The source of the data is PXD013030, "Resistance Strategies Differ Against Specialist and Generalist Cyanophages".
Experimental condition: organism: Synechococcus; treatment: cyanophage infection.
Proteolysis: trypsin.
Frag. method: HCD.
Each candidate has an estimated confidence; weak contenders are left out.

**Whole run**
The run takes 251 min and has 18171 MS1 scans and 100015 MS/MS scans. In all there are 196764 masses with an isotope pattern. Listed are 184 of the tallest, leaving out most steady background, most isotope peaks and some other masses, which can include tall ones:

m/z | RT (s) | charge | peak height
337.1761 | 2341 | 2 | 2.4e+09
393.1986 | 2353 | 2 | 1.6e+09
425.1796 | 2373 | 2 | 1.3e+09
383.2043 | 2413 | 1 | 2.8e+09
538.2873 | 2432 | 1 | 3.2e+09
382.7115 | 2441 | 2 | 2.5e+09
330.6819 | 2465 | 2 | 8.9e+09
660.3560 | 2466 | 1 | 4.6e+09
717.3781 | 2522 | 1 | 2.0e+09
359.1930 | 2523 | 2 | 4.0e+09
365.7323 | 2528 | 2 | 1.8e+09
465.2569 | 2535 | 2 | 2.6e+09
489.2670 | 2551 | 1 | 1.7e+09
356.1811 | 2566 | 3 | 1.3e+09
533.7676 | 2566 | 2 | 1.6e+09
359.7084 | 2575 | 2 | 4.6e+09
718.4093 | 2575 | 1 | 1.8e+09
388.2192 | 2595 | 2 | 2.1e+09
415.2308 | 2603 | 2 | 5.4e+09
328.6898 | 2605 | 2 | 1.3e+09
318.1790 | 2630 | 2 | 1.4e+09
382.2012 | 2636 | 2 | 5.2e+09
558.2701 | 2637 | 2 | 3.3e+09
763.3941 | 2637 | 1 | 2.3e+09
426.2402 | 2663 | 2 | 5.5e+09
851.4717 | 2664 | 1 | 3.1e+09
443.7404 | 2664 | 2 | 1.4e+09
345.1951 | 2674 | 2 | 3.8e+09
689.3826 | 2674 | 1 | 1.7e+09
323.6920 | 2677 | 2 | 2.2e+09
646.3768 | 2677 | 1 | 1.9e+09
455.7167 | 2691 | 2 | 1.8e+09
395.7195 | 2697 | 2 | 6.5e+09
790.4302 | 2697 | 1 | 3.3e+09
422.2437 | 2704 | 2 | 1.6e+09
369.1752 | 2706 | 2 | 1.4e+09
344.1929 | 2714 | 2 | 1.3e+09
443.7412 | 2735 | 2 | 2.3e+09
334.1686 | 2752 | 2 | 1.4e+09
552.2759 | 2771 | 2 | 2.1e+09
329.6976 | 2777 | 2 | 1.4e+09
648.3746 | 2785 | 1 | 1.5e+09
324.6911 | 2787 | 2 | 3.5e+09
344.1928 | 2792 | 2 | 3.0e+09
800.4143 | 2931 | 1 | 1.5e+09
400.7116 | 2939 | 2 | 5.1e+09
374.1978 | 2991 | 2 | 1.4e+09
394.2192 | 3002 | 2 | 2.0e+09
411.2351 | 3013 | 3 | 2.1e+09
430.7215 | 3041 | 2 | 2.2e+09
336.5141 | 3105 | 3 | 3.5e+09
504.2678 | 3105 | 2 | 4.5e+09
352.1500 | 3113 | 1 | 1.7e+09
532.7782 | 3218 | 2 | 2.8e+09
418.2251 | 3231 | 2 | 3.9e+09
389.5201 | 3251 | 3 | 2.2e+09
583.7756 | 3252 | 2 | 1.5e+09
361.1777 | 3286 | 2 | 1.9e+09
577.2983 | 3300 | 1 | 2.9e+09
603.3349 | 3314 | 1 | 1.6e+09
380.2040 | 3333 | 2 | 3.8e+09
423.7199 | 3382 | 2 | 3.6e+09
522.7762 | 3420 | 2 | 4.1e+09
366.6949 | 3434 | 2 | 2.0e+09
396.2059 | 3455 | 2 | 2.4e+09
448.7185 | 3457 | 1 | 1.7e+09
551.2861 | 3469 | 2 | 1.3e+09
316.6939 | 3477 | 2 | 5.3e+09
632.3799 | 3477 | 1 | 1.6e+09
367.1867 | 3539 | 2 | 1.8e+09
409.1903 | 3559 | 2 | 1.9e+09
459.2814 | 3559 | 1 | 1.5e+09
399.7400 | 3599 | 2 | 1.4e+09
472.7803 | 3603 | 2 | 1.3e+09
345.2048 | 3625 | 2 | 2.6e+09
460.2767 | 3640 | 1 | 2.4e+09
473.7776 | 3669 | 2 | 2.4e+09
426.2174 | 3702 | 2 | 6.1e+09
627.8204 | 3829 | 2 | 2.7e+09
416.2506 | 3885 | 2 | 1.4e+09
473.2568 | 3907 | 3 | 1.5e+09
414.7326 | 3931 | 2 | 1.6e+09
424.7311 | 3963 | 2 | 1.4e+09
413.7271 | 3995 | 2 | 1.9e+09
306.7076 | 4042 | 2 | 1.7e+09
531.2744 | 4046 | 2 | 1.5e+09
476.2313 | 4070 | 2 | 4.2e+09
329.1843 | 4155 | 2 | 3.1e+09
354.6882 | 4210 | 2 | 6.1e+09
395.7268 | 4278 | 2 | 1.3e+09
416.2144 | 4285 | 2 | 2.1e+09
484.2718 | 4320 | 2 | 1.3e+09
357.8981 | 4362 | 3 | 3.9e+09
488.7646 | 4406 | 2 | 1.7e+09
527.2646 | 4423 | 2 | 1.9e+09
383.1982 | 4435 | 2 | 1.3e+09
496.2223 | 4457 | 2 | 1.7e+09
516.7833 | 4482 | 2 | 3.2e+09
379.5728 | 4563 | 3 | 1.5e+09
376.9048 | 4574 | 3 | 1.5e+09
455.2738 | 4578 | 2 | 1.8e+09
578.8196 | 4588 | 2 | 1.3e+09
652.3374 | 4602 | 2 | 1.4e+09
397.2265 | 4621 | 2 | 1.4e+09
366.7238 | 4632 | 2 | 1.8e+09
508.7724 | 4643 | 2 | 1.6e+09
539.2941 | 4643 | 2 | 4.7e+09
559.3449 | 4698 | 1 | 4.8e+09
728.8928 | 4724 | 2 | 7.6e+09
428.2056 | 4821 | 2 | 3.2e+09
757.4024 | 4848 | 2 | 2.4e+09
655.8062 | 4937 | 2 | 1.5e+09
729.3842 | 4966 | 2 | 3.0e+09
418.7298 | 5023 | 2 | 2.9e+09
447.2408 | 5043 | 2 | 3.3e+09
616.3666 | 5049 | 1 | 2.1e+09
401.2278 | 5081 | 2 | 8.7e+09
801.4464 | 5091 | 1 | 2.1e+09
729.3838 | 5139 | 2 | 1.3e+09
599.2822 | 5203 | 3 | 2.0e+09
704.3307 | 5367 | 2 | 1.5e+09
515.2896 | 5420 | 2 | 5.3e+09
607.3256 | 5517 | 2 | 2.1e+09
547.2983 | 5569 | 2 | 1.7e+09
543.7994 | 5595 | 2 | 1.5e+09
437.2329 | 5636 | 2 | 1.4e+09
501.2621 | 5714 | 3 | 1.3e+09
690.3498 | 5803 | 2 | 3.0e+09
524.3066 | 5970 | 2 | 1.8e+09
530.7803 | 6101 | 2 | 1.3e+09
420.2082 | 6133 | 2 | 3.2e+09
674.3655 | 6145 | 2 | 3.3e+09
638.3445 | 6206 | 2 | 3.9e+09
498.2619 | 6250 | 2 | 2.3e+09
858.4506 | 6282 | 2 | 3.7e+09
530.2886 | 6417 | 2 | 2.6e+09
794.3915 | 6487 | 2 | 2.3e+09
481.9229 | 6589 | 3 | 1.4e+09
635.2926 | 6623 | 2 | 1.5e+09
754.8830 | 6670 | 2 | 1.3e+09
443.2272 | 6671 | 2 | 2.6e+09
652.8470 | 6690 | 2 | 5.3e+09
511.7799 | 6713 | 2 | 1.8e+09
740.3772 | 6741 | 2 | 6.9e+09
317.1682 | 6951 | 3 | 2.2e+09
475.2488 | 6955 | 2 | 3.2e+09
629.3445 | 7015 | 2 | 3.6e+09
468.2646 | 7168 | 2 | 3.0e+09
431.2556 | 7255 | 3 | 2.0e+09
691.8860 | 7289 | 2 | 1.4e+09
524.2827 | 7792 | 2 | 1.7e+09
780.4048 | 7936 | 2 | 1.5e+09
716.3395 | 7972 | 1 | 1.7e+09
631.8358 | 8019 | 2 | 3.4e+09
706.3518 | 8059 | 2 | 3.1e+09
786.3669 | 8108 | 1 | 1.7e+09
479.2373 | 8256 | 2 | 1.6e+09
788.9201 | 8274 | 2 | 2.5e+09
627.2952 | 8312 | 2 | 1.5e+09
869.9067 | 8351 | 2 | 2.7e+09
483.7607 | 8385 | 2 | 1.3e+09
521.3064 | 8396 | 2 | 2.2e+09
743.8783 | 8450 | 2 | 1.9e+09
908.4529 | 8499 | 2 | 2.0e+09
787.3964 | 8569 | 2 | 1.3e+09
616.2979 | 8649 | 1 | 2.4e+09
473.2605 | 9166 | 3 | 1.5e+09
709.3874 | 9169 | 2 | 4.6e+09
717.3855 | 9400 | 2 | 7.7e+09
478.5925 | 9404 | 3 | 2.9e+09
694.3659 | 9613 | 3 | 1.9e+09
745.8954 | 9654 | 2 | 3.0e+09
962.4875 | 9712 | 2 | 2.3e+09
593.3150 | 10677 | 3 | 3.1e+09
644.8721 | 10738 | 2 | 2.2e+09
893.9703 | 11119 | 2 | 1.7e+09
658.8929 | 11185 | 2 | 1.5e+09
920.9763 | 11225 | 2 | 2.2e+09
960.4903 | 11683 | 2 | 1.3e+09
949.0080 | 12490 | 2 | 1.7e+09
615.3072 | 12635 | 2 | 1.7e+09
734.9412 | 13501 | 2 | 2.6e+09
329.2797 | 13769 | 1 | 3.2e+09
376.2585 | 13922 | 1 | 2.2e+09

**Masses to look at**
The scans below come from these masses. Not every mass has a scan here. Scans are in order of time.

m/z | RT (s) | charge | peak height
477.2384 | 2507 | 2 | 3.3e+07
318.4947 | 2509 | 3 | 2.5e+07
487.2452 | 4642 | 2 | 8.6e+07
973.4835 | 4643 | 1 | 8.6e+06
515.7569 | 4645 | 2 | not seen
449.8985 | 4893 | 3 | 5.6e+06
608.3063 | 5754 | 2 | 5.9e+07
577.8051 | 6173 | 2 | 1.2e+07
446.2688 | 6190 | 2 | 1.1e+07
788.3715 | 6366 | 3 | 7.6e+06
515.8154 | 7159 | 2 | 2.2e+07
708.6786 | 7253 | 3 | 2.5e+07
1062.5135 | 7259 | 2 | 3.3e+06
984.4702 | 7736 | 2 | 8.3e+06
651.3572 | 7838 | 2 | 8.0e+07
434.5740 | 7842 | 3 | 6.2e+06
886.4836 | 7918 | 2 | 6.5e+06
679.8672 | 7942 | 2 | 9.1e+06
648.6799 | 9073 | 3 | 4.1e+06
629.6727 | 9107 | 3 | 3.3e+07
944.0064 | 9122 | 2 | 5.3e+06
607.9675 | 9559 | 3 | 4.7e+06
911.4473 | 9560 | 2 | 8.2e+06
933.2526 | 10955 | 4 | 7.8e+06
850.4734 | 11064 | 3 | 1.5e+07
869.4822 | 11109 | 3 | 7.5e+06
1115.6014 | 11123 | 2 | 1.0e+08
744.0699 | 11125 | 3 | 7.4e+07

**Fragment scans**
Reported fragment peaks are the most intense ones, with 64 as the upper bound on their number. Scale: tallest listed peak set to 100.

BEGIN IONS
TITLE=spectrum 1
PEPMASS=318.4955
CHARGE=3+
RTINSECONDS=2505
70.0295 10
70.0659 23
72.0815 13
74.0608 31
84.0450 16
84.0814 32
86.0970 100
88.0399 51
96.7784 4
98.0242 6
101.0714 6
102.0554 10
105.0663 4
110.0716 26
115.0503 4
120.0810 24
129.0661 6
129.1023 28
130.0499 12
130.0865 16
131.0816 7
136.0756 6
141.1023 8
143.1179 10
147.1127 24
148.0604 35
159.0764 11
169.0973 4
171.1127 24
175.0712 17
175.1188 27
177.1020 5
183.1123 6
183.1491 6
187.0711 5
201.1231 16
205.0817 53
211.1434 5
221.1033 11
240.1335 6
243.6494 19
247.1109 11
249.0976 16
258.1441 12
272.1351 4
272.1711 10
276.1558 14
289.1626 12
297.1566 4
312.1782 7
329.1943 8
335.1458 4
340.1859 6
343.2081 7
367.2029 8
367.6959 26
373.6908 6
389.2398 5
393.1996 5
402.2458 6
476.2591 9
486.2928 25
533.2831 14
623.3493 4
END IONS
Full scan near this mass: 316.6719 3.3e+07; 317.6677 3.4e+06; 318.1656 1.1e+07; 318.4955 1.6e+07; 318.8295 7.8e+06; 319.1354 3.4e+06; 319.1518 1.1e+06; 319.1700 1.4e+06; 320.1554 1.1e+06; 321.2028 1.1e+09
Potential peptides:
- DSQHPIEK (confidence 0.99)
What each peak is: 70.0659 = immonium P | 74.0608 = y(1)++ | 84.0450 = immonium E-H2O | 84.0814 = immonium K-NH3 | 86.0970 = immonium L/I | 88.0399 = a(1) | 101.0714 = immonium Q | 102.0554 = immonium E | 110.0716 = immonium H | 129.1023 = y(1)-H2O | 130.0865 = y(1)-NH3 | 147.1127 = y(1) | 175.0712 = a(2) | 183.1491 = internal PI-CO | 211.1434 = internal PI | 243.6494 = y(4)++ | 258.1441 = y(2)-H2O | 276.1558 = y(2) | 312.1782 = y(5)++ | 340.1859 = internal PIE | 367.2029 = y(6)-H2O++ | 367.6959 = y(6)-NH3++ | 389.2398 = y(3) | 476.2591 = internal QHPI | 486.2928 = y(4) | 623.3493 = y(5)

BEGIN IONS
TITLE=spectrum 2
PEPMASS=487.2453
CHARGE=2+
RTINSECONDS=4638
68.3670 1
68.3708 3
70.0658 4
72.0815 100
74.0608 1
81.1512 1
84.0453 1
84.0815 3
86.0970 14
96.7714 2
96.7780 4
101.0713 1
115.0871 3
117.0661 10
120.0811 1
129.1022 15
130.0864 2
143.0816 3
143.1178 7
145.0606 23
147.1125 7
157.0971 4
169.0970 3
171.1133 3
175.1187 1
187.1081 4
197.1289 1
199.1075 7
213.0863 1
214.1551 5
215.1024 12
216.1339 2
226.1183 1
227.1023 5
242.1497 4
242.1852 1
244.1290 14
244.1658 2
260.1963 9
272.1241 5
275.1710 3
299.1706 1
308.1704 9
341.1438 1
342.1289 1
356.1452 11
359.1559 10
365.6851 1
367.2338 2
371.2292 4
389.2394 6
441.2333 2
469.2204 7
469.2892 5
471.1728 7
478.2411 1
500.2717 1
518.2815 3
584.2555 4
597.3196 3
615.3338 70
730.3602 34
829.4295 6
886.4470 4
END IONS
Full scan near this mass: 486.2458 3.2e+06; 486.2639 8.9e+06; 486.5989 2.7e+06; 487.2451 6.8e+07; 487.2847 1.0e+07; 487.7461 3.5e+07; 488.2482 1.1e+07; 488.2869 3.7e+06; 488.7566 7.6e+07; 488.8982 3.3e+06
Potential peptides:
- SGVDPEELK (confidence 0.99)
What each peak is: 70.0658 = immonium P | 72.0815 = immonium V | 84.0453 = immonium E-H2O | 84.0815 = immonium K-NH3 | 86.0970 = immonium L/I | 117.0661 = a(2) | 129.1022 = y(1)-H2O | 130.0864 = y(1)-NH3 | 145.0606 = b(2) | 147.1125 = y(1) | 157.0971 = internal GV | 187.1081 = internal VD-CO | 199.1075 = internal PE-CO | 213.0863 = internal DP | 215.1024 = internal VD | 216.1339 = a(3) | 226.1183 = b(3)-H2O | 227.1023 = internal PE | 242.1852 = y(2)-H2O | 244.1290 = b(3) | 260.1963 = y(2) | 272.1241 = internal GVD | 308.1704 = y(5)++ | 341.1438 = b(4)-H2O | 342.1289 = internal DPE | 356.1452 = internal PEE | 359.1559 = b(4) | 365.6851 = y(6)++ | 371.2292 = y(3)-H2O | 389.2394 = y(3) | 471.1728 = internal DPEE | 478.2411 = parent-H2O++ | 500.2717 = y(4)-H2O | 518.2815 = y(4) | 597.3196 = y(5)-H2O | 615.3338 = y(5) | 730.3602 = y(6) | 829.4295 = y(7) | 886.4470 = y(8)

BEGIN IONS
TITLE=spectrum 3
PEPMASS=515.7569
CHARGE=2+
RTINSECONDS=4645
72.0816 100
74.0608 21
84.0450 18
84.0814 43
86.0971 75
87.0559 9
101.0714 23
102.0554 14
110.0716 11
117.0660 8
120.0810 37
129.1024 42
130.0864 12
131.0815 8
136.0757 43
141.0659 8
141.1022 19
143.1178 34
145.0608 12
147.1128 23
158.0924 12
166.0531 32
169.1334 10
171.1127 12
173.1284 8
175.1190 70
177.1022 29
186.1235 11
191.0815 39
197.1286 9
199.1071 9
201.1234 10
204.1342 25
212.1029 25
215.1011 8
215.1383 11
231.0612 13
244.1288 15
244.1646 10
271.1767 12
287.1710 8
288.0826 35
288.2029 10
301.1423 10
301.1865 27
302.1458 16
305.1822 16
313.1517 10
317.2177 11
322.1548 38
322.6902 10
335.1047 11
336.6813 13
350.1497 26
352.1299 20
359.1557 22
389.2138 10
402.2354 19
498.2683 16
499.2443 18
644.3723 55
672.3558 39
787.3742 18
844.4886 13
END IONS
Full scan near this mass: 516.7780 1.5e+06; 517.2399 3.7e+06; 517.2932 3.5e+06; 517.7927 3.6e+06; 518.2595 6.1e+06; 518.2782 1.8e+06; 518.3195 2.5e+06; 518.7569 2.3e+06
Potential peptides:
- SGVDPE(cam)ELK (confidence 0.15)
- SGVDPEE(cam)LK (confidence 0.15)
What each peak is, assuming the first: 72.0816 = immonium V | 84.0450 = immonium E-H2O | 84.0814 = immonium K-NH3 | 86.0971 = immonium L/I | 102.0554 = immonium E | 117.0660 = a(2) | 129.1024 = y(1)-H2O | 130.0864 = y(1)-NH3 | 145.0608 = b(2) | 147.1128 = y(1) | 244.1288 = b(3) | 336.6813 = y(5)++ | 359.1557 = b(4) | 672.3558 = y(5)

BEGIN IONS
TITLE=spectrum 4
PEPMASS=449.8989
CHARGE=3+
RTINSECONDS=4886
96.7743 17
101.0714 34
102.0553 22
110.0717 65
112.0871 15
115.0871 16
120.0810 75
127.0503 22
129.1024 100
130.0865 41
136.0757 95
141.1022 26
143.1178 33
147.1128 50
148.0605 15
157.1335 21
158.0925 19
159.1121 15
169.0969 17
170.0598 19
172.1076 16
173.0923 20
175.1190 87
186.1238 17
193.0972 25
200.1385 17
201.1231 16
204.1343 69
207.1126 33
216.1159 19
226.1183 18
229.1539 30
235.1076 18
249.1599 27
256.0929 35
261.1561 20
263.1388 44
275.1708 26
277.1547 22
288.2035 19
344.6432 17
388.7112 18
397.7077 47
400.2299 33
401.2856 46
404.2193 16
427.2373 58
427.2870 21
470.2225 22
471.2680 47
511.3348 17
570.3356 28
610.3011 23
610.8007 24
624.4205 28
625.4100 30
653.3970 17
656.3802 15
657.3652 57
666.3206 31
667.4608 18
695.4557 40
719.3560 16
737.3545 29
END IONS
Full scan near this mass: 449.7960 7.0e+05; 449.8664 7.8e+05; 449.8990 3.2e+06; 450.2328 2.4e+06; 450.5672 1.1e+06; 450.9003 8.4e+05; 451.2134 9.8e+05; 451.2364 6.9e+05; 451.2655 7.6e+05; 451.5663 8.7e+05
Potential peptides:
- KN(deam)YFHSVAPQR (confidence 0.85)
What each peak is: 101.0714 = immonium Q | 110.0717 = immonium H | 112.0871 = immonium R-NH3 | 120.0810 = immonium F | 136.0757 = immonium Y | 158.0925 = y(1)-NH3 | 175.1190 = y(1) | 226.1183 = b(2)-H2O | 277.1547 = y(5)-NH3++ | 388.7112 = y(7)-H2O++ | 400.2299 = y(3) | 471.2680 = y(4) | 570.3356 = y(5) | 610.3011 = y(10)++ | 610.8007 = y(10)++ 13C | 657.3652 = y(6)

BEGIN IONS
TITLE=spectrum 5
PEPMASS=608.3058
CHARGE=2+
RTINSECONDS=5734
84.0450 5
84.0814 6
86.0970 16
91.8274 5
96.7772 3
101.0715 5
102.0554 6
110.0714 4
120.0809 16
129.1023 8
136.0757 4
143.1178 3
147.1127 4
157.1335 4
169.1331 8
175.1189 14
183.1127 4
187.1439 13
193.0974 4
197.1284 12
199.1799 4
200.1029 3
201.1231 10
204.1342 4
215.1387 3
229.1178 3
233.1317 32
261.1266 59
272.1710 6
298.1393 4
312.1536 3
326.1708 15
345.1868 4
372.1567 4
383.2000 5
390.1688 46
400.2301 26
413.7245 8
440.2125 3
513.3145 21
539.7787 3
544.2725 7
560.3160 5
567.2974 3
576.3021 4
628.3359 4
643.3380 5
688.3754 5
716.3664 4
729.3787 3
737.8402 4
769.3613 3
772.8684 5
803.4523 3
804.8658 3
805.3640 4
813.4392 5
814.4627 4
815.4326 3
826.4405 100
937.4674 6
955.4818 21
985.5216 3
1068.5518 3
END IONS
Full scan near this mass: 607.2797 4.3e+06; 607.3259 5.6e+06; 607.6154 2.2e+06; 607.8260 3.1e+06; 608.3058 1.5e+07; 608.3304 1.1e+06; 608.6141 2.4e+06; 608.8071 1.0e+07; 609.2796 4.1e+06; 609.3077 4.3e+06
Potential peptides:
- M(ox)LEPTDIPQR (confidence 0.99)
What each peak is: 84.0450 = immonium E-H2O | 86.0970 = immonium L/I | 101.0715 = immonium Q | 102.0554 = immonium E | 175.1189 = y(1) | 197.1284 = b(2)-CH4SO | 201.1231 = internal DI-CO | 229.1178 = internal DI | 233.1317 = a(2) | 261.1266 = b(2) | 326.1708 = b(3)-CH4SO | 372.1567 = b(3)-H2O | 383.2000 = y(3)-NH3 | 390.1688 = b(3) | 400.2301 = y(3) | 413.7245 = y(7)++ | 513.3145 = y(4) | 576.3021 = parent-CH4SO++ | 628.3359 = y(5) | 826.4405 = y(7) | 937.4674 = y(8)-H2O | 955.4818 = y(8)

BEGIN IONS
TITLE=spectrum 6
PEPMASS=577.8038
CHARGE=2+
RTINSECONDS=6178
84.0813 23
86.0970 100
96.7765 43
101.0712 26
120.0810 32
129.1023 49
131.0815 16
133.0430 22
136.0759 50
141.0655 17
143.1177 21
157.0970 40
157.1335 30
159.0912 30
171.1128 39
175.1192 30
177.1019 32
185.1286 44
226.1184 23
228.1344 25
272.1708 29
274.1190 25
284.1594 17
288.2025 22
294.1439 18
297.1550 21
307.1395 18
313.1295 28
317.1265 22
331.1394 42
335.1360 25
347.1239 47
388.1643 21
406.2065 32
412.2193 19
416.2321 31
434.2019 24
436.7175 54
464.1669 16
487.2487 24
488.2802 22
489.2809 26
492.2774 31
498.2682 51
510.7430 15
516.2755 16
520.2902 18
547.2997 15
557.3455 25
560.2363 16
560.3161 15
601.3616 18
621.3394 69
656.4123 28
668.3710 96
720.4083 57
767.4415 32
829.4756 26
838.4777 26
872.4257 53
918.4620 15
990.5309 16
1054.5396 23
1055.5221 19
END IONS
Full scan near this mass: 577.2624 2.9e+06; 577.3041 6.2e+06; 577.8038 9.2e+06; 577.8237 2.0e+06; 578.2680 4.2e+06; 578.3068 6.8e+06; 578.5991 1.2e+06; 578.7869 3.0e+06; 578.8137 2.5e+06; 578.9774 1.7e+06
Potential peptides:
- VGC(cam)AVGLPEPR (confidence 0.99)
What each peak is: 86.0970 = immonium L/I | 129.1023 = a(2) | 133.0430 = immonium C(cam) | 157.0970 = b(2) | 175.1192 = y(1) | 228.1344 = internal AVG | 272.1708 = y(2) | 317.1265 = b(3) | 388.1643 = b(4) | 498.2682 = y(4) | 668.3710 = y(6) | 767.4415 = y(7) | 838.4777 = y(8) | 1055.5221 = y(10)

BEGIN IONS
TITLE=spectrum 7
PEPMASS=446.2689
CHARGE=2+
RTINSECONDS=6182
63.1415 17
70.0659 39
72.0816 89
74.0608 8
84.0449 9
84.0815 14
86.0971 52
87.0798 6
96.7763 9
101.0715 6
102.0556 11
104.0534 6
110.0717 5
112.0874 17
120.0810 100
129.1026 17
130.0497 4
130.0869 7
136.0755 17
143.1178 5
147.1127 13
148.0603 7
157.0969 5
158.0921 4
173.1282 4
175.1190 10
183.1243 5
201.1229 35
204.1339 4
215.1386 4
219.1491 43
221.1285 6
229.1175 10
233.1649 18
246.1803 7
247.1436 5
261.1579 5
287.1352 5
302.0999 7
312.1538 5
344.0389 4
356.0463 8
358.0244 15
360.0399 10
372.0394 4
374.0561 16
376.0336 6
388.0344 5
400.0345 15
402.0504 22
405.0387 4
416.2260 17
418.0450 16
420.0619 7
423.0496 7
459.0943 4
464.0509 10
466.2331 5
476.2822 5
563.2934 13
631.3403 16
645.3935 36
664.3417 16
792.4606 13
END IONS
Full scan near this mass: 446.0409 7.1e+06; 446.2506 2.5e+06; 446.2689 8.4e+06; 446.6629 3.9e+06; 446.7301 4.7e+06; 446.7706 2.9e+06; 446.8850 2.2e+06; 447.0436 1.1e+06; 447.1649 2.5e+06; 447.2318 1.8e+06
Potential peptides:
- VFGQTLVK (confidence 0.90)
What each peak is: 72.0816 = immonium V | 74.0608 = immonium T | 84.0449 = immonium Q-NH3 | 84.0815 = immonium K-NH3 | 86.0971 = immonium L/I | 101.0715 = immonium Q | 120.0810 = immonium F | 129.1026 = y(1)-H2O | 130.0869 = y(1)-NH3 | 147.1127 = y(1) | 219.1491 = a(2) | 246.1803 = y(2) | 247.1436 = b(2) | 287.1352 = internal GQT | 645.3935 = y(6) | 792.4606 = y(7)

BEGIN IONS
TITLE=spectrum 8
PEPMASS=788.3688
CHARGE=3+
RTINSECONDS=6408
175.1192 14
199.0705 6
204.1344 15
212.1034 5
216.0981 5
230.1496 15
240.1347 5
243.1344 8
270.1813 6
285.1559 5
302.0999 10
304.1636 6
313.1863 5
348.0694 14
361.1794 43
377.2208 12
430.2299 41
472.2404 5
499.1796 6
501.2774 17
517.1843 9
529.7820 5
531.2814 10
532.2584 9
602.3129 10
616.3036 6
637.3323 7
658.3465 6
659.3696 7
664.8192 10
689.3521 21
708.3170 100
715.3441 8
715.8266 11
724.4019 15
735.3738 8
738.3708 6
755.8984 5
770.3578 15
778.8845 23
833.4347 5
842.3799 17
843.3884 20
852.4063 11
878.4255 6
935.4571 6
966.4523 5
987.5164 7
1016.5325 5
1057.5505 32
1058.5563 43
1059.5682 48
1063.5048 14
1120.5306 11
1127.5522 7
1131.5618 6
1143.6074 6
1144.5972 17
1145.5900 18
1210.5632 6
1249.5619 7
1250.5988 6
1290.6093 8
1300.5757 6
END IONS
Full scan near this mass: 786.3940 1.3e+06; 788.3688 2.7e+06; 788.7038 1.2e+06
Potential peptides:
- TKFPYTTQM(ox)EGPNYSATPEGK (confidence 0.99)
What each peak is: 204.1344 = y(2) | 230.1496 = b(2) | 361.1794 = b(6)-NH3++ | 377.2208 = b(3) | 430.2299 = y(4) | 531.2814 = y(5) | 532.2584 = y(10)++ | 602.3129 = y(6) | 637.3323 = b(5) | 689.3521 = y(7) | 738.3708 = b(6) | 852.4063 = y(8) | 966.4523 = y(9) | 1063.5048 = y(10) | 1120.5306 = y(11) | 1249.5619 = y(12) | 1300.5757 = b(11)

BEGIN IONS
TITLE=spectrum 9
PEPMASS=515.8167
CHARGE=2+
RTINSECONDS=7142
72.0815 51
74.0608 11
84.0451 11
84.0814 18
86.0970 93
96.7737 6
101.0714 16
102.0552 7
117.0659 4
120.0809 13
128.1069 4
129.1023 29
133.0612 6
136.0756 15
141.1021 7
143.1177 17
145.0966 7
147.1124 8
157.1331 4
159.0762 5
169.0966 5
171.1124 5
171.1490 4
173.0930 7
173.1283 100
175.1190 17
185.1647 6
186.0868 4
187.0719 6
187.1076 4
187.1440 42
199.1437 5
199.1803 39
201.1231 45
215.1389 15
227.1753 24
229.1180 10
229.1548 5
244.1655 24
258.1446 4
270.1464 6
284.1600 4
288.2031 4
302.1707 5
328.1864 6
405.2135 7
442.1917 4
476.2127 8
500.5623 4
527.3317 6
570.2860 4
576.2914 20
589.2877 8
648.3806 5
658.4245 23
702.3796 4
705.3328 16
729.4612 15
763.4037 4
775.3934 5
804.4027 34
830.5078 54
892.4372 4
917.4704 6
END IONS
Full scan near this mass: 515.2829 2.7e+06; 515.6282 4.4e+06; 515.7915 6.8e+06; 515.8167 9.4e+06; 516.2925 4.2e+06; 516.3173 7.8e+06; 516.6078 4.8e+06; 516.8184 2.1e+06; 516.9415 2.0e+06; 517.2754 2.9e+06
Potential peptides:
- TVTAGSILIR (confidence 0.98)
What each peak is: 72.0815 = immonium V | 74.0608 = a(1) | 86.0970 = immonium L/I | 145.0966 = internal TA-CO | 173.0930 = internal TA | 173.1283 = a(2) | 175.1190 = y(1) | 199.1803 = internal IL-CO | 201.1231 = b(2) | 227.1753 = internal IL | 258.1446 = internal GSI | 284.1600 = b(3)-H2O | 288.2031 = y(2) | 302.1707 = b(3) | 658.4245 = y(6) | 729.4612 = y(7) | 830.5078 = y(8)

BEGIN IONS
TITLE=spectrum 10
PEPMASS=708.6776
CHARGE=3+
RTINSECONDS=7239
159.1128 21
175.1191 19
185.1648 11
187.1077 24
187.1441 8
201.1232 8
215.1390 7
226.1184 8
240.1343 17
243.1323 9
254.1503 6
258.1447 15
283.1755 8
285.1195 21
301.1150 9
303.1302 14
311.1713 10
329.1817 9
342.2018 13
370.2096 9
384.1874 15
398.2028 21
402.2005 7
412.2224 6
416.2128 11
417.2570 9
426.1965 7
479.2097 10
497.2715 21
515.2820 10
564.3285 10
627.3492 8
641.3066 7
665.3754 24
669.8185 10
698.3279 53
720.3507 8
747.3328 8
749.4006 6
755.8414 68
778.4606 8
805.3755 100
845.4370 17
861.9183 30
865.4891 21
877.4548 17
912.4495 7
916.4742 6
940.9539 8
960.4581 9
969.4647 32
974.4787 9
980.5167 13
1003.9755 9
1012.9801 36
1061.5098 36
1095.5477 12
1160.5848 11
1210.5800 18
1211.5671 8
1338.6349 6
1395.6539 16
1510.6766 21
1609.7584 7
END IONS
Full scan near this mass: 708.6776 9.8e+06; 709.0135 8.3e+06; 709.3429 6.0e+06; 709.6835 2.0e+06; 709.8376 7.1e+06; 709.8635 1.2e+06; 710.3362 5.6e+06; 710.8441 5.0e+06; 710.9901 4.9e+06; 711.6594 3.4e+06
Potential peptides:
- VSGGTIVDGGADDDSLTFNKR (confidence 0.99)
What each peak is: 159.1128 = a(2) | 175.1191 = y(1) | 187.1077 = b(2) | 187.1441 = internal TI-CO | 201.1232 = internal SL | 215.1390 = internal TI | 226.1184 = b(3)-H2O | 301.1150 = internal DGGA | 303.1302 = internal SGGT | 329.1817 = internal GGTI | 384.1874 = b(5)-H2O | 402.2005 = b(5) | 417.2570 = y(3) | 497.2715 = b(6)-H2O | 515.2820 = b(6) | 564.3285 = y(4) | 641.3066 = y(11)++ | 665.3754 = y(5) | 669.8185 = y(12)++ | 698.3279 = y(13)++ | 747.3328 = y(14)-NH3++ | 755.8414 = y(14)++ | 778.4606 = y(6) | 805.3755 = y(15)++ | 861.9183 = y(16)++ | 865.4891 = y(7) | 912.4495 = y(17)++ | 940.9539 = y(18)++ | 960.4581 = y(19)-H2O++ | 969.4647 = y(19)++ | 980.5167 = y(8) | 1003.9755 = y(20)-H2O++ | 1012.9801 = y(20)++ | 1095.5477 = y(9) | 1210.5800 = y(10) | 1338.6349 = y(12) | 1395.6539 = y(13) | 1510.6766 = y(14) | 1609.7584 = y(15)

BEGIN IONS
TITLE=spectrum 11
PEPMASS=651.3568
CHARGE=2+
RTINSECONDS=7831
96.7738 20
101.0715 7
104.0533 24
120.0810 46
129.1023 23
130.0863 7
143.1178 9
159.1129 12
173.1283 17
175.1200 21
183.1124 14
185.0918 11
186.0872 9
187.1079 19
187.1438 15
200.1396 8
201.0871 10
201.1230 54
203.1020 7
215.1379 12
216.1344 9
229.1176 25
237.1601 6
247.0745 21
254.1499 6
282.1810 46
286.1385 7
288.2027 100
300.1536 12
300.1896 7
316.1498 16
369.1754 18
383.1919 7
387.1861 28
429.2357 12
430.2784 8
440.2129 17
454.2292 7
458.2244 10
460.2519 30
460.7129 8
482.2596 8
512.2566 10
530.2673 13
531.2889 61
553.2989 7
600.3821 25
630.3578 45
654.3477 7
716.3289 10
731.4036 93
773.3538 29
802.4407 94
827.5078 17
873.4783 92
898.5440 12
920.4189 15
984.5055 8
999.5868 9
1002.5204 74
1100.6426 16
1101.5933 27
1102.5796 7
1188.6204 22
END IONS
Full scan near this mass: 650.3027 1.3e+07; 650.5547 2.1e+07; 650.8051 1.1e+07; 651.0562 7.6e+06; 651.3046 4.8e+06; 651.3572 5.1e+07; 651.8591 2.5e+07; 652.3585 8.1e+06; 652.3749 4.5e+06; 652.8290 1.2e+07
Potential peptides:
- ISVEAATVAGDIR (confidence 0.99)
What each peak is: 159.1129 = internal SV-CO | 173.1283 = a(2) | 175.1200 = y(1) | 183.1124 = b(2)-H2O | 187.1079 = internal SV | 201.0871 = internal EA | 201.1230 = b(2) | 229.1176 = internal VE | 282.1810 = b(3)-H2O | 286.1385 = internal GDI | 288.2027 = y(2) | 300.1536 = internal VEA | 300.1896 = b(3) | 316.1498 = internal SVE | 387.1861 = internal SVEA | 429.2357 = b(4) | 460.2519 = y(4) | 482.2596 = b(5)-H2O | 531.2889 = y(5) | 553.2989 = b(6)-H2O | 630.3578 = y(6) | 654.3477 = b(7)-H2O | 731.4036 = y(7) | 802.4407 = y(8) | 873.4783 = y(9) | 984.5055 = y(10)-H2O | 1002.5204 = y(10) | 1101.5933 = y(11) | 1188.6204 = y(12)
Looks chimeric with: TTTTANLGIALAR (2+, m/z 651.87): 203.1020 = b(2) | 430.2784 = y(4) | 600.3821 = y(6) | 827.5078 = y(8) | 898.5440 = y(9) | 999.5868 = y(10) | 1100.6426 = y(11)

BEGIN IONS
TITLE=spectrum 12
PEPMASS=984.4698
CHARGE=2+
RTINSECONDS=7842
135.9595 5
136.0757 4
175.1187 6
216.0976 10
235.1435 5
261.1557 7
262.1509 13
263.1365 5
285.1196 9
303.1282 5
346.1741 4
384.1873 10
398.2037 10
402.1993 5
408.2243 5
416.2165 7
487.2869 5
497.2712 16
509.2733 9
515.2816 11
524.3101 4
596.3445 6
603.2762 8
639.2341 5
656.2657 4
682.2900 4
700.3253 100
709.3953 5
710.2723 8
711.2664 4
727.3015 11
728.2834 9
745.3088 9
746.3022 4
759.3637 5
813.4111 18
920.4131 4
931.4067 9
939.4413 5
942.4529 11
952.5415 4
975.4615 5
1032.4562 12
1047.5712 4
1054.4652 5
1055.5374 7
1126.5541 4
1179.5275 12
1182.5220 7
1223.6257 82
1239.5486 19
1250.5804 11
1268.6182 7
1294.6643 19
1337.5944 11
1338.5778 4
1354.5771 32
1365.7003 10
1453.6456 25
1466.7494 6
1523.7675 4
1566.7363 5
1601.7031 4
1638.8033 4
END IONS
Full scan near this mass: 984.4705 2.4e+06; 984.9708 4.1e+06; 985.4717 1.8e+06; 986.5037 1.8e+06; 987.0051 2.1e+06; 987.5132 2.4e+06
Against scan 10, the neutral mass is about 156.09 Da lighter. Shared peaks include scan 10's b(5) and b(6). Moved by the same mass: that scan's y(7) to 709.3953 (y(6) here), y(9) to 939.4413 (y(8) here), y(13) to 1239.5486 (y(12) here), y(14) to 1354.5771 (y(13) here), y(15) to 1453.6456 (y(14) here).
Potential peptides:
- VSGGTIVDGGADDDSLTFNK (confidence 0.90)
What each peak is: 216.0976 = internal GGT | 261.1557 = y(2) | 303.1282 = internal SGGT | 384.1873 = b(5)-H2O | 402.1993 = b(5) | 408.2243 = y(3) | 487.2869 = a(6) | 497.2712 = b(6)-H2O | 509.2733 = y(4) | 515.2816 = b(6) | 596.3445 = b(7)-H2O | 709.3953 = y(6) | 939.4413 = y(8) | 975.4615 = parent-H2O++ | 1054.4652 = y(9) | 1182.5220 = y(11) | 1239.5486 = y(12) | 1354.5771 = y(13) | 1453.6456 = y(14) | 1566.7363 = y(15)

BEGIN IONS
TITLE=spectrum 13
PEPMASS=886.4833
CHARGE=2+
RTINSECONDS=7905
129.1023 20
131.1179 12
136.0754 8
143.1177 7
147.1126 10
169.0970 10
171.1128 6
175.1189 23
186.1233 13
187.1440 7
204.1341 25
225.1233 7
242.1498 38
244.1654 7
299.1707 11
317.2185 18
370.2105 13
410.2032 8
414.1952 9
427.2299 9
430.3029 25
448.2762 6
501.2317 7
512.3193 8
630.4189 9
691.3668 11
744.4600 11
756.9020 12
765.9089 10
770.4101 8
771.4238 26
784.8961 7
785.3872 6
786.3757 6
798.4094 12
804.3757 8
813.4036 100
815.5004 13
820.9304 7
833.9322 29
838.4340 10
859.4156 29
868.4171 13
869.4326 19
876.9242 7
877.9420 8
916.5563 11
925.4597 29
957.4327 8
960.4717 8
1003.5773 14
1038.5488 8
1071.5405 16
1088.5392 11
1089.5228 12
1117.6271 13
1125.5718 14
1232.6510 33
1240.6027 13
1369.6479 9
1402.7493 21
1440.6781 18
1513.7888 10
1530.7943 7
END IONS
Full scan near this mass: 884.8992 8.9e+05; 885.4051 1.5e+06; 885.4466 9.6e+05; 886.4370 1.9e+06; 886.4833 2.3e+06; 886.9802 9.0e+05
Potential peptides: none found

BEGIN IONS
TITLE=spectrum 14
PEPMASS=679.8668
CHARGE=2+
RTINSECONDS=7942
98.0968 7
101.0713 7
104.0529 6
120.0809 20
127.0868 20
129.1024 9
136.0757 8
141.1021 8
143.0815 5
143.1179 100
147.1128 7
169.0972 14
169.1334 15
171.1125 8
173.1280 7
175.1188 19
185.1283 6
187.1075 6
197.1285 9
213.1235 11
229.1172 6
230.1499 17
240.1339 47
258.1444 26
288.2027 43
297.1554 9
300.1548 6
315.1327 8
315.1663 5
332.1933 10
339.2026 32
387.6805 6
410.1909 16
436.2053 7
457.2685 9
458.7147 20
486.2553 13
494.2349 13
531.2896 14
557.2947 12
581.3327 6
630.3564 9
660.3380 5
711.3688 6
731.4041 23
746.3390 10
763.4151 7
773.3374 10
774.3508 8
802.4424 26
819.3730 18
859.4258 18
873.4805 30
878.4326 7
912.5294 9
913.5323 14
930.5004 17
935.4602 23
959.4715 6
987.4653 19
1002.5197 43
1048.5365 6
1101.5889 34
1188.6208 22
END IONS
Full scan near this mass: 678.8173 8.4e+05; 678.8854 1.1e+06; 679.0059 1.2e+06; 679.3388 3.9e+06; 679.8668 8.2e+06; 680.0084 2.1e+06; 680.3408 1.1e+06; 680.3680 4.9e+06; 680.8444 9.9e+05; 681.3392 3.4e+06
Against scan 11, the neutral mass is about 57.02 Da heavier. Shared peaks include that scan's y(5), y(6), y(7), y(8), y(9), y(10), y(11) and y(12). Shifted by that mass: that scan's b(2) to 258.1444, b(4) to 486.2553.
Potential peptides:
- (cam)-ISVEAATVAGDIR (confidence 0.85)
What each peak is: 143.0815 = internal AA | 143.1179 = a(1) | 169.0972 = internal SV-H2O | 171.1125 = b(1) | 175.1188 = y(1) | 187.1075 = internal SV | 229.1172 = internal VE | 230.1499 = a(2) | 240.1339 = b(2)-H2O | 258.1444 = b(2) | 288.2027 = y(2) | 300.1548 = internal VEA | 339.2026 = b(3)-H2O | 486.2553 = b(4) | 531.2896 = y(5) | 557.2947 = b(5) | 630.3564 = y(6) | 711.3688 = b(7)-H2O | 731.4041 = y(7) | 802.4424 = y(8) | 873.4805 = y(9) | 1002.5197 = y(10) | 1101.5889 = y(11) | 1188.6208 = y(12)

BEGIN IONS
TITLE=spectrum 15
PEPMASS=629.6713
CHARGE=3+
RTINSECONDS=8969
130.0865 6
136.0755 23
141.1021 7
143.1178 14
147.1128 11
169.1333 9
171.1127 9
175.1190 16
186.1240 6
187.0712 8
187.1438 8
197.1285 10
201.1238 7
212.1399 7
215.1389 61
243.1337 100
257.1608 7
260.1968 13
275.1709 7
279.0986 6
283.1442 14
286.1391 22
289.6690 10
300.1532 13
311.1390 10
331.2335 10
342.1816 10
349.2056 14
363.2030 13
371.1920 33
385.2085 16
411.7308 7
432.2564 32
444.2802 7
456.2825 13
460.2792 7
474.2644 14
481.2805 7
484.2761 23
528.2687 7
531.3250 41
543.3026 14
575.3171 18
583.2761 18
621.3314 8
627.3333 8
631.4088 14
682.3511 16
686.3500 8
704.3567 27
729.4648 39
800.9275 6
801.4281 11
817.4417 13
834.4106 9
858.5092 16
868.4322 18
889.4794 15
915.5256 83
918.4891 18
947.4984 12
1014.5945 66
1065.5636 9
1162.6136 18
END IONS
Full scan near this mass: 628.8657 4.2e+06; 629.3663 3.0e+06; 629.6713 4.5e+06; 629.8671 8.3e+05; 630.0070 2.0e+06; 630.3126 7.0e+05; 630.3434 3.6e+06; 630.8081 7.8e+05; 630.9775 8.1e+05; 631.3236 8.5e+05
Potential peptides:
- TGKPPFPPFTLETAQQK (confidence 0.99)
What each peak is: 130.0865 = y(1)-NH3 | 147.1128 = y(1) | 257.1608 = y(2)-H2O | 275.1709 = y(2) | 363.2030 = b(7)++ | 411.7308 = b(8)++ | 474.2644 = y(4) | 481.2805 = b(5) | 575.3171 = y(5) | 621.3314 = y(11)-H2O++ | 686.3500 = y(6)-H2O | 704.3567 = y(6) | 800.9275 = y(14)++ | 801.4281 = y(14)++ 13C | 817.4417 = y(7) | 918.4891 = y(8) | 1065.5636 = y(9) | 1162.6136 = y(10)
Looks chimeric with: LEVGEVVVGTVR (2+, m/z 628.86): 175.1190 = y(1) | 243.1337 = b(2) | 432.2564 = y(4) | 528.2687 = b(5) | 531.3250 = y(5) | 627.3333 = b(6) | 729.4648 = y(7) | 858.5092 = y(8) | 915.5256 = y(9) | 1014.5945 = y(10)

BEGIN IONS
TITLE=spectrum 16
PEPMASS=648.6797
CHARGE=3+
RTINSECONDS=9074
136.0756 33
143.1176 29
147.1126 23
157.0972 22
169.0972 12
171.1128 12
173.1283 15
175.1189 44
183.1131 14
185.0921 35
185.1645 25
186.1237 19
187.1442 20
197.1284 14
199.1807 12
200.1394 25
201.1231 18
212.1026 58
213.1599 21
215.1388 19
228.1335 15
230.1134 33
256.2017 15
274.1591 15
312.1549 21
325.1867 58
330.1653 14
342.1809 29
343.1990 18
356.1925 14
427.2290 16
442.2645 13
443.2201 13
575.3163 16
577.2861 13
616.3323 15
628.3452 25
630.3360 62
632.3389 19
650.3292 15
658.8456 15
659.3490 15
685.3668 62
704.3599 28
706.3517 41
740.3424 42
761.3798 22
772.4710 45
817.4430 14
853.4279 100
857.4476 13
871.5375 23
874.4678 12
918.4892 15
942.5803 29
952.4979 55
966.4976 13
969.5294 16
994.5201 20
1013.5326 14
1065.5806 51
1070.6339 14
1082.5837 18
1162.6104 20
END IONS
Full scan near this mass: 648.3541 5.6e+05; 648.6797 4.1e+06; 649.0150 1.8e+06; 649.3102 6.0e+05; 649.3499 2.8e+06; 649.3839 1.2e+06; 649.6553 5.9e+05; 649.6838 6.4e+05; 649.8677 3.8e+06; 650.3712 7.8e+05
Potential peptides:
- (cam)-TGKPPFPPFTLETAQQK (confidence 0.25)
- TGK(cam)PPFPPFTLETAQQK (confidence 0.10)
What each peak is, assuming the first: 147.1126 = y(1) | 575.3163 = y(5) | 630.3360 = y(11)++ | 685.3668 = b(6) | 704.3599 = y(6) | 817.4430 = y(7) | 918.4892 = y(8) | 1162.6104 = y(10)

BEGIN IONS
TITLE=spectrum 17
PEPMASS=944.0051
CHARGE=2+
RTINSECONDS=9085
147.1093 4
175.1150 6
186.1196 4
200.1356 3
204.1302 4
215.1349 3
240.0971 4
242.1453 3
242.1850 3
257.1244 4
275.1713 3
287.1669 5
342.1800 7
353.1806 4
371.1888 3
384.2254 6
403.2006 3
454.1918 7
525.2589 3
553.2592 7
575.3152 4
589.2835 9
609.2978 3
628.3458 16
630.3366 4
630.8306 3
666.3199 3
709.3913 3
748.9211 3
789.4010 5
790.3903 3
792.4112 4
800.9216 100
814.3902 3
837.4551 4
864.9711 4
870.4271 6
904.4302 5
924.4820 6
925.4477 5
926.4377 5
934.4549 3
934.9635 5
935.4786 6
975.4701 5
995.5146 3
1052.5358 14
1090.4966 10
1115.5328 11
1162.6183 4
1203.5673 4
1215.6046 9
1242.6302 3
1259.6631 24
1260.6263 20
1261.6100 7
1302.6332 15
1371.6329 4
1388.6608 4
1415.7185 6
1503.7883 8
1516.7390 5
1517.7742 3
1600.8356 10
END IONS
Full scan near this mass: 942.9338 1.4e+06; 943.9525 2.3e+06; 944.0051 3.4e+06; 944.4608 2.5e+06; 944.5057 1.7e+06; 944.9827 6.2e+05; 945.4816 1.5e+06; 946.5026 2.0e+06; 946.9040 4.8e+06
The same neutral mass as scan 15, at another charge, but 2 min later. Recurring here: that scan's y(2), y(5), y(10) and y(14)++.
Potential peptides:
- TGKPPFPPFTLETAQQK (confidence 0.90)
What each peak is: 257.1244 = internal QQ | 275.1713 = y(2) | 342.1800 = internal PPF | 384.2254 = b(4) | 575.3152 = y(5) | 628.3458 = b(6) | 630.3366 = y(11)++ | 792.4112 = y(14)-NH3++ | 800.9216 = y(14)++ | 864.9711 = y(15)++ | 1162.6183 = y(10) | 1242.6302 = y(11)-NH3 | 1259.6631 = y(11) | 1503.7883 = y(13) | 1600.8356 = y(14)
Looks chimeric with: ELQQQGLDADSIWNNR (2+, m/z 943.95): 589.2835 = y(4) | 789.4010 = y(6) | 904.4302 = y(7) | 975.4701 = y(8) | 1090.4966 = y(9) | 1388.6608 = y(12)

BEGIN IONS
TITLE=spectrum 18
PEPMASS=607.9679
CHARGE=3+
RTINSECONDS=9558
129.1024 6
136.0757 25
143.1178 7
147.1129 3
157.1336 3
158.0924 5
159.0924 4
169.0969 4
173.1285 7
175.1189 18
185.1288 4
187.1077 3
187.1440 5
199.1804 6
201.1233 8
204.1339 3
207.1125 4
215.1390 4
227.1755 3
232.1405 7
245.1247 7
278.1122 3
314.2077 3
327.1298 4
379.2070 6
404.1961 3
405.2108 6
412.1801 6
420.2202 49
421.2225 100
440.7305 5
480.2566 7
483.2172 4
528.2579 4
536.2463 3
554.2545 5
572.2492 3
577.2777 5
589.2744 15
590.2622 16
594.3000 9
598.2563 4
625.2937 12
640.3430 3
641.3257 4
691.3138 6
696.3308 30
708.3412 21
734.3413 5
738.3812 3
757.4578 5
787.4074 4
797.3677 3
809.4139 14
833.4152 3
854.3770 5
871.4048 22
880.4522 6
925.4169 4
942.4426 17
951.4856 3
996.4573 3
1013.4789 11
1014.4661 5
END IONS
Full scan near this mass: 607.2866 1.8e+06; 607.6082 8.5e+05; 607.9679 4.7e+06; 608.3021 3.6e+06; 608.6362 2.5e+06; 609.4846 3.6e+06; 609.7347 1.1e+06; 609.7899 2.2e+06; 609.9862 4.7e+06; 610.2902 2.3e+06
Potential peptides:
- APAAGDAAALAAYNNTFGR (confidence 0.99)
What each peak is: 136.0757 = immonium Y | 157.1336 = internal AL-CO | 158.0924 = y(1)-NH3 | 169.0969 = b(2) | 175.1189 = y(1) | 185.1288 = internal AL | 232.1405 = y(2) | 278.1122 = internal YN | 379.2070 = y(3) | 412.1801 = internal PAAGD | 480.2566 = y(4) | 483.2172 = b(6) | 528.2579 = y(16)+++ | 536.2463 = b(7)-H2O | 554.2545 = b(7) | 577.2777 = y(5)-NH3 | 594.3000 = y(5) | 625.2937 = b(8) | 691.3138 = y(6)-NH3 | 696.3308 = b(9) | 708.3412 = y(6) | 809.4139 = b(10) | 854.3770 = y(7)-NH3 | 871.4048 = y(7) | 880.4522 = b(11) | 925.4169 = y(8)-NH3 | 942.4426 = y(8) | 951.4856 = b(12) | 996.4573 = y(9)-NH3 | 1013.4789 = y(9)

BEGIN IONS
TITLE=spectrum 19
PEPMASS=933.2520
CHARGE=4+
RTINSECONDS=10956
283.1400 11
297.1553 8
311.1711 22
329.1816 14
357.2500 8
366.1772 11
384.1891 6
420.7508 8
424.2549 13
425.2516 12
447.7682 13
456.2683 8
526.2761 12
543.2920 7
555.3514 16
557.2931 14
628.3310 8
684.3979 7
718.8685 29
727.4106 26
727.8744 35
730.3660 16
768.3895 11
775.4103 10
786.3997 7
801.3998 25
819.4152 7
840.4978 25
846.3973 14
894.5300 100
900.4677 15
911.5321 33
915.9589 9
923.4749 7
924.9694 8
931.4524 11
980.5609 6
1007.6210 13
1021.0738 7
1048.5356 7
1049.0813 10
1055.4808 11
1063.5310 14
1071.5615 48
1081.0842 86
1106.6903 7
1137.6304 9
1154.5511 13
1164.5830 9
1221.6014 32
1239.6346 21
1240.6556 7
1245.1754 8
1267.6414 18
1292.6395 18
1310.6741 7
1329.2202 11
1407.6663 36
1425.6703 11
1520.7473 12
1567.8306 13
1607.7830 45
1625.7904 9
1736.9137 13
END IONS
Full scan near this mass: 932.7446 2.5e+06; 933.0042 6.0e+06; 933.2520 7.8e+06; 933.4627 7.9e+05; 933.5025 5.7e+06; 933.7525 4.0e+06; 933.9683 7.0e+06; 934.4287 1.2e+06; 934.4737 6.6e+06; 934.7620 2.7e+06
Potential peptides:
- RTGLDALIAC(cam)PANTLPAQKPEAEGM(ox)VIPIEPTPLK at M+2 (confidence 0.85)
What each peak is: 283.1400 = internal PAN | 297.1553 = internal PAQ | 311.1711 = internal NTL-H2O | 329.1816 = internal NTL | 357.2500 = y(3) | 384.1891 = internal PANT | 420.7508 = b(8)++ | 425.2516 = internal PAQK | 447.7682 = y(8)++ | 456.2683 = b(9)++ | 543.2920 = b(5) | 555.3514 = y(5) | 684.3979 = y(6) | 718.8685 = b(14)-H2O++ | 727.4106 = b(7) | 727.8744 = b(14)++ | 775.4103 = b(15)-H2O++ | 840.4978 = b(8) | 894.5300 = y(8) | 911.5321 = b(9) | 1007.6210 = y(9) | 1049.0813 = y(20)-CH4SO++ | 1071.5615 = b(10) | 1081.0842 = y(20)++ | 1106.6903 = y(10) | 1137.6304 = y(21)++ | 1245.1754 = y(23)++ | 1329.2202 = y(25)++ | 1567.8306 = b(15) | 1736.9137 = y(16)

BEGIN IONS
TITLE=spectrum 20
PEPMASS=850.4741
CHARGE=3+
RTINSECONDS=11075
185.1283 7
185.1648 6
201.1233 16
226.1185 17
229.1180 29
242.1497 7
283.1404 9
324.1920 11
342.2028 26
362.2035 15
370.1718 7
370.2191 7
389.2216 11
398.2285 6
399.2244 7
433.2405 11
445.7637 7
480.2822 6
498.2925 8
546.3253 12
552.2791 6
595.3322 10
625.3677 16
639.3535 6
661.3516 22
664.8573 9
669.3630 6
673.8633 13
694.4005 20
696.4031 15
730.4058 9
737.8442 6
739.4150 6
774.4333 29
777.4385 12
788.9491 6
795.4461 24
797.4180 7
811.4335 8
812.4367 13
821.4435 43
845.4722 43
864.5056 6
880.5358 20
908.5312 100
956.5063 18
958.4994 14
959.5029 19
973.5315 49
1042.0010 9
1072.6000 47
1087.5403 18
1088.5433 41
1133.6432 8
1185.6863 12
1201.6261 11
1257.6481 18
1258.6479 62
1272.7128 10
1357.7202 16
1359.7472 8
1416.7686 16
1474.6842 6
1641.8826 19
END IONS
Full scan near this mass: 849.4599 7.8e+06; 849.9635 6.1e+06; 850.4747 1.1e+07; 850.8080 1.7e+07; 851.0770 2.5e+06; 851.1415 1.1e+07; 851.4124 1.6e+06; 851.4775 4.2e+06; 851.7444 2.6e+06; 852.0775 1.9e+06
Potential peptides:
- VRNPGAVTLPQGSSLVQAIDLAGGTK (confidence 0.99)
What each peak is: 185.1283 = internal AI | 201.1233 = internal VT | 226.1185 = internal PQ | 242.1497 = internal LAG | 283.1404 = internal PQG | 362.2035 = y(4) | 370.1718 = internal PQGS | 370.2191 = b(3) | 389.2216 = b(8)-H2O++ | 398.2285 = b(8)++ | 433.2405 = y(5) | 445.7637 = b(9)-H2O++ | 546.3253 = y(6) | 595.3322 = b(6) | 639.3535 = b(13)++ | 661.3516 = y(7) | 673.8633 = b(14)-H2O++ | 694.4005 = b(7) | 730.4058 = b(15)-H2O++ | 739.4150 = b(15)++ | 774.4333 = y(8) | 777.4385 = b(8)-H2O | 788.9491 = b(16)++ | 795.4461 = b(8) | 812.4367 = y(17)-H2O++ | 821.4435 = y(17)++ | 845.4722 = y(9) | 880.5358 = a(9) | 908.5312 = b(9) | 956.5063 = y(10)-NH3 | 973.5315 = y(10) | 1072.6000 = y(11) | 1133.6432 = b(11) | 1185.6863 = y(12) | 1272.7128 = y(13) | 1359.7472 = y(14) | 1416.7686 = y(15) | 1641.8826 = y(17)
Looks chimeric with: EVLVGIEFDAPQGPVK (2+, m/z 849.46): 229.1180 = b(2) | 342.2028 = b(3) | 498.2925 = b(5) | 625.3677 = y(6) | 696.4031 = y(7) | 811.4335 = y(8) | 958.4994 = y(9) | 1087.5403 = y(10) | 1257.6481 = y(12)

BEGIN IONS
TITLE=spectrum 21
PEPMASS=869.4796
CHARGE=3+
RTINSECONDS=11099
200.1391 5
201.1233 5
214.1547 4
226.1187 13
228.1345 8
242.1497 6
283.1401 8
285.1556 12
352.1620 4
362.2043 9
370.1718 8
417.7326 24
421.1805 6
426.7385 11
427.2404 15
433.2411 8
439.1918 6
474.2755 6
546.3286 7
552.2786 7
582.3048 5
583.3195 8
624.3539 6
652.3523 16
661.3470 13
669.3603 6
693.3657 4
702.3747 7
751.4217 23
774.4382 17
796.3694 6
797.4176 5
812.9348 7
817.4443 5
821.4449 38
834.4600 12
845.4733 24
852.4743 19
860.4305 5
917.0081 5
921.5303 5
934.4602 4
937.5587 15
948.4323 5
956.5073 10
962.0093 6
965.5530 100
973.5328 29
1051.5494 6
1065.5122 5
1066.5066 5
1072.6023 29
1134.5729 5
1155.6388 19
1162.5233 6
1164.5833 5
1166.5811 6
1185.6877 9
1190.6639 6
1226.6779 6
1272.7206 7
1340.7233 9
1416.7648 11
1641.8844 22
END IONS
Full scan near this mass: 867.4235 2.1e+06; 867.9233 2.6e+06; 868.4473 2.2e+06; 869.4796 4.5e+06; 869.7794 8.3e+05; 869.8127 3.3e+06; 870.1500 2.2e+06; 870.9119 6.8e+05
Against scan 20, the neutral mass is about 57.02 Da heavier. Shared peaks include scan 20's y(9), y(10), y(11), y(12), y(13), y(15), y(17) and y(17)++. Shifted by that mass, divided by the ion's charge: that scan's b(3) to 427.2404, b(6) to 652.3523, b(7) to 751.4217, b(8) to 852.4743, b(8)++ to 426.7385.
Potential peptides:
- (cam)-VRNPGAVTLPQGSSLVQAIDLAGGTK (confidence 0.70)
What each peak is: 200.1391 = internal VQ-CO | 201.1233 = internal VT | 226.1187 = internal PQ | 228.1345 = internal VQ | 242.1497 = internal LAG | 283.1401 = internal PQG | 362.2043 = y(4) | 370.1718 = internal PQGS | 417.7326 = b(8)-H2O++ | 426.7385 = b(8)++ | 427.2404 = b(3) | 433.2411 = y(5) | 474.2755 = b(9)-H2O++ | 546.3286 = y(6) | 624.3539 = b(12)++ | 652.3523 = b(6) | 661.3470 = y(7) | 702.3747 = b(14)-H2O++ | 751.4217 = b(7) | 774.4382 = y(8) | 812.9348 = y(17)-NH3++ | 821.4449 = y(17)++ | 834.4600 = b(8)-H2O | 845.4733 = y(9) | 852.4743 = b(8) | 917.0081 = b(18)++ | 937.5587 = a(9) | 956.5073 = y(10)-NH3 | 965.5530 = b(9) | 973.5328 = y(10) | 1072.6023 = y(11) | 1185.6877 = y(12) | 1190.6639 = b(11) | 1272.7206 = y(13) | 1416.7648 = y(15) | 1641.8844 = y(17)

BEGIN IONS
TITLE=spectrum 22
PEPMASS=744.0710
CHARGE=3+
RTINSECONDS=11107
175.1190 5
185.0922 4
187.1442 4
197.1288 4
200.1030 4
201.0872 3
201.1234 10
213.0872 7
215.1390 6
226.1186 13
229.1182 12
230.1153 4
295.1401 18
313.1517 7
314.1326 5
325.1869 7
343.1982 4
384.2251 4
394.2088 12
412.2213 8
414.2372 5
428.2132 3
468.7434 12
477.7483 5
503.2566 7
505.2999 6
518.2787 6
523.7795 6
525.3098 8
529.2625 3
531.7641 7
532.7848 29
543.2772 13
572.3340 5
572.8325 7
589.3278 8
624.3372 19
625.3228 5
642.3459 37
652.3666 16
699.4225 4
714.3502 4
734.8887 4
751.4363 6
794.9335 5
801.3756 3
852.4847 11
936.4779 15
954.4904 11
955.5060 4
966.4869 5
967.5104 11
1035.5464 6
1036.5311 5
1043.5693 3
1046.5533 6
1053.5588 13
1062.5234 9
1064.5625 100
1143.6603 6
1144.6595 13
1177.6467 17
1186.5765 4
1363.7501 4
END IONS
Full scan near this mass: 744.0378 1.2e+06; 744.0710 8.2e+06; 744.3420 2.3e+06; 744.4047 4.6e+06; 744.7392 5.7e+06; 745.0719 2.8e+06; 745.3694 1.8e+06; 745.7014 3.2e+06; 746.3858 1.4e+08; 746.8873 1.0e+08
Potential peptides:
- LTQAEVPQSVLPDTVFTASVK (confidence 0.99)
What each peak is: 185.0922 = internal PD-CO | 187.1442 = a(2) | 197.1288 = b(2)-H2O | 200.1030 = internal QA | 201.0872 = internal AE | 201.1234 = internal TV | 213.0872 = internal PD | 215.1390 = b(2) | 226.1186 = internal PQ | 229.1182 = internal EV | 230.1153 = internal TQ | 295.1401 = internal PQS-H2O | 313.1517 = internal PQS | 314.1326 = internal PDT | 325.1869 = b(3)-H2O | 343.1982 = b(3) | 412.2213 = internal VPQS | 414.2372 = b(4) | 428.2132 = internal QAEV | 505.2999 = y(5) | 523.7795 = y(10)-H2O++ | 532.7848 = y(10)++ | 543.2772 = b(5) | 589.3278 = y(11)++ | 624.3372 = b(6)-H2O | 625.3228 = b(6)-NH3 | 642.3459 = b(6) | 652.3666 = y(6) | 751.4363 = y(7) | 794.9335 = y(15)++ | 852.4847 = y(8) | 936.4779 = b(9)-H2O | 954.4904 = b(9) | 967.5104 = y(9) | 1035.5464 = b(10)-H2O | 1036.5311 = b(10)-NH3 | 1046.5533 = y(10)-H2O | 1053.5588 = b(10) | 1064.5625 = y(10) | 1177.6467 = y(11) | 1363.7501 = y(13)

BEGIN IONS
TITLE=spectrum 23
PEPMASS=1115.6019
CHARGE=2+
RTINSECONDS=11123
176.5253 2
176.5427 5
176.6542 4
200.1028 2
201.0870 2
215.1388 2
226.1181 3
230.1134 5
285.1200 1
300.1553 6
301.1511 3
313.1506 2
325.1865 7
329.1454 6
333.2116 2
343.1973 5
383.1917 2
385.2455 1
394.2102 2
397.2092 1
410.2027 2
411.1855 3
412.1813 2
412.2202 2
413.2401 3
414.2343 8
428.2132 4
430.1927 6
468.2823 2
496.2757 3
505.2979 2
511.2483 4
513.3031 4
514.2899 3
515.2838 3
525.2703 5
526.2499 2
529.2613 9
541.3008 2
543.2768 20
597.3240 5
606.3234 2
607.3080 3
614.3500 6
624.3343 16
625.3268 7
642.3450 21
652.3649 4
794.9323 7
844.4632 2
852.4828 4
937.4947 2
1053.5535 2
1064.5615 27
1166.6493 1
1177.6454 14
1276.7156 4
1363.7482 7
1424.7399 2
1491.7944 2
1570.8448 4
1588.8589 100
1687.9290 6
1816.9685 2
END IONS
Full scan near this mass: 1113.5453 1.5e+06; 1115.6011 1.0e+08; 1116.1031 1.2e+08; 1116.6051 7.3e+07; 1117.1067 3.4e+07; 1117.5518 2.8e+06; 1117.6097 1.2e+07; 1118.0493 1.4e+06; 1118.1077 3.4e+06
The same neutral mass as scan 22, at another charge and at about the same time. The peaks in common include that scan's b(10), y(5), y(6), y(8), y(10), y(11), y(13) and y(15)++.
Potential peptides:
- LTQAEVPQSVLPDTVFTASVK (confidence 0.99)
What each peak is: 200.1028 = internal QA | 201.0870 = internal AE | 215.1388 = b(2) | 226.1181 = internal PQ | 230.1134 = internal TQ | 300.1553 = internal AEV | 301.1511 = internal TQA | 313.1506 = internal PQS | 325.1865 = b(3)-H2O | 329.1454 = internal QAE | 333.2116 = y(3) | 343.1973 = b(3) | 397.2092 = b(4)-NH3 | 412.2202 = internal VPQS | 414.2343 = b(4) | 428.2132 = internal QAEV | 430.1927 = internal TQAE | 505.2979 = y(5) | 515.2838 = a(5) | 525.2703 = b(5)-H2O | 526.2499 = b(5)-NH3 | 543.2768 = b(5) | 614.3500 = a(6) | 624.3343 = b(6)-H2O | 642.3450 = b(6) | 652.3649 = y(6) | 794.9323 = y(15)++ | 844.4632 = y(16)++ | 852.4828 = y(8) | 1053.5535 = b(10) | 1064.5615 = y(10) | 1166.6493 = b(11) | 1177.6454 = y(11) | 1276.7156 = y(12) | 1363.7482 = y(13) | 1491.7944 = y(14) | 1570.8448 = y(15)-H2O | 1588.8589 = y(15) | 1687.9290 = y(16) | 1816.9685 = y(17)

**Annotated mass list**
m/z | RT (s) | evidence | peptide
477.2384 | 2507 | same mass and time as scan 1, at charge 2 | DSQHPIEK
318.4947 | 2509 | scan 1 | DSQHPIEK
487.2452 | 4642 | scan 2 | SGVDPEELK
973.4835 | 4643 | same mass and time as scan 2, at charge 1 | SGVDPEELK
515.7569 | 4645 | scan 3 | SGVDPE(cam)ELK (only a guess)
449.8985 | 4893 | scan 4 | KN(deam)YFHSVAPQR
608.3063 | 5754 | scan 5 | M(ox)LEPTDIPQR
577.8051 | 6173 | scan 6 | VGC(cam)AVGLPEPR
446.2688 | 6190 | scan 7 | VFGQTLVK
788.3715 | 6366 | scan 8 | TKFPYTTQM(ox)EGPNYSATPEGK
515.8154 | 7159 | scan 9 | TVTAGSILIR
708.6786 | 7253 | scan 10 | VSGGTIVDGGADDDSLTFNKR
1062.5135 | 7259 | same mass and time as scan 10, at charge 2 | VSGGTIVDGGADDDSLTFNKR
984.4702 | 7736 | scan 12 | VSGGTIVDGGADDDSLTFNK
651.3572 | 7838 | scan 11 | ISVEAATVAGDIR
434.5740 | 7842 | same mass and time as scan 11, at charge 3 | ISVEAATVAGDIR
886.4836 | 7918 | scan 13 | no label
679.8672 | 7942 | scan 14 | (cam)-ISVEAATVAGDIR
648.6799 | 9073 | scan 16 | (cam)-TGKPPFPPFTLETAQQK (only a guess)
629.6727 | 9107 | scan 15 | TGKPPFPPFTLETAQQK
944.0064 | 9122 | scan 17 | TGKPPFPPFTLETAQQK
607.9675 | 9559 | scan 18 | APAAGDAAALAAYNNTFGR
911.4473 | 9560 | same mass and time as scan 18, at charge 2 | APAAGDAAALAAYNNTFGR
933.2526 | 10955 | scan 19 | RTGLDALIAC(cam)PANTLPAQKPEAEGM(ox)VIPIEPTPLK at M+2
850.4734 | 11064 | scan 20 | VRNPGAVTLPQGSSLVQAIDLAGGTK
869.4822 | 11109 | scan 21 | (cam)-VRNPGAVTLPQGSSLVQAIDLAGGTK (uncertain)
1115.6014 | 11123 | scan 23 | LTQAEVPQSVLPDTVFTASVK
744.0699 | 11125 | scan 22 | LTQAEVPQSVLPDTVFTASVK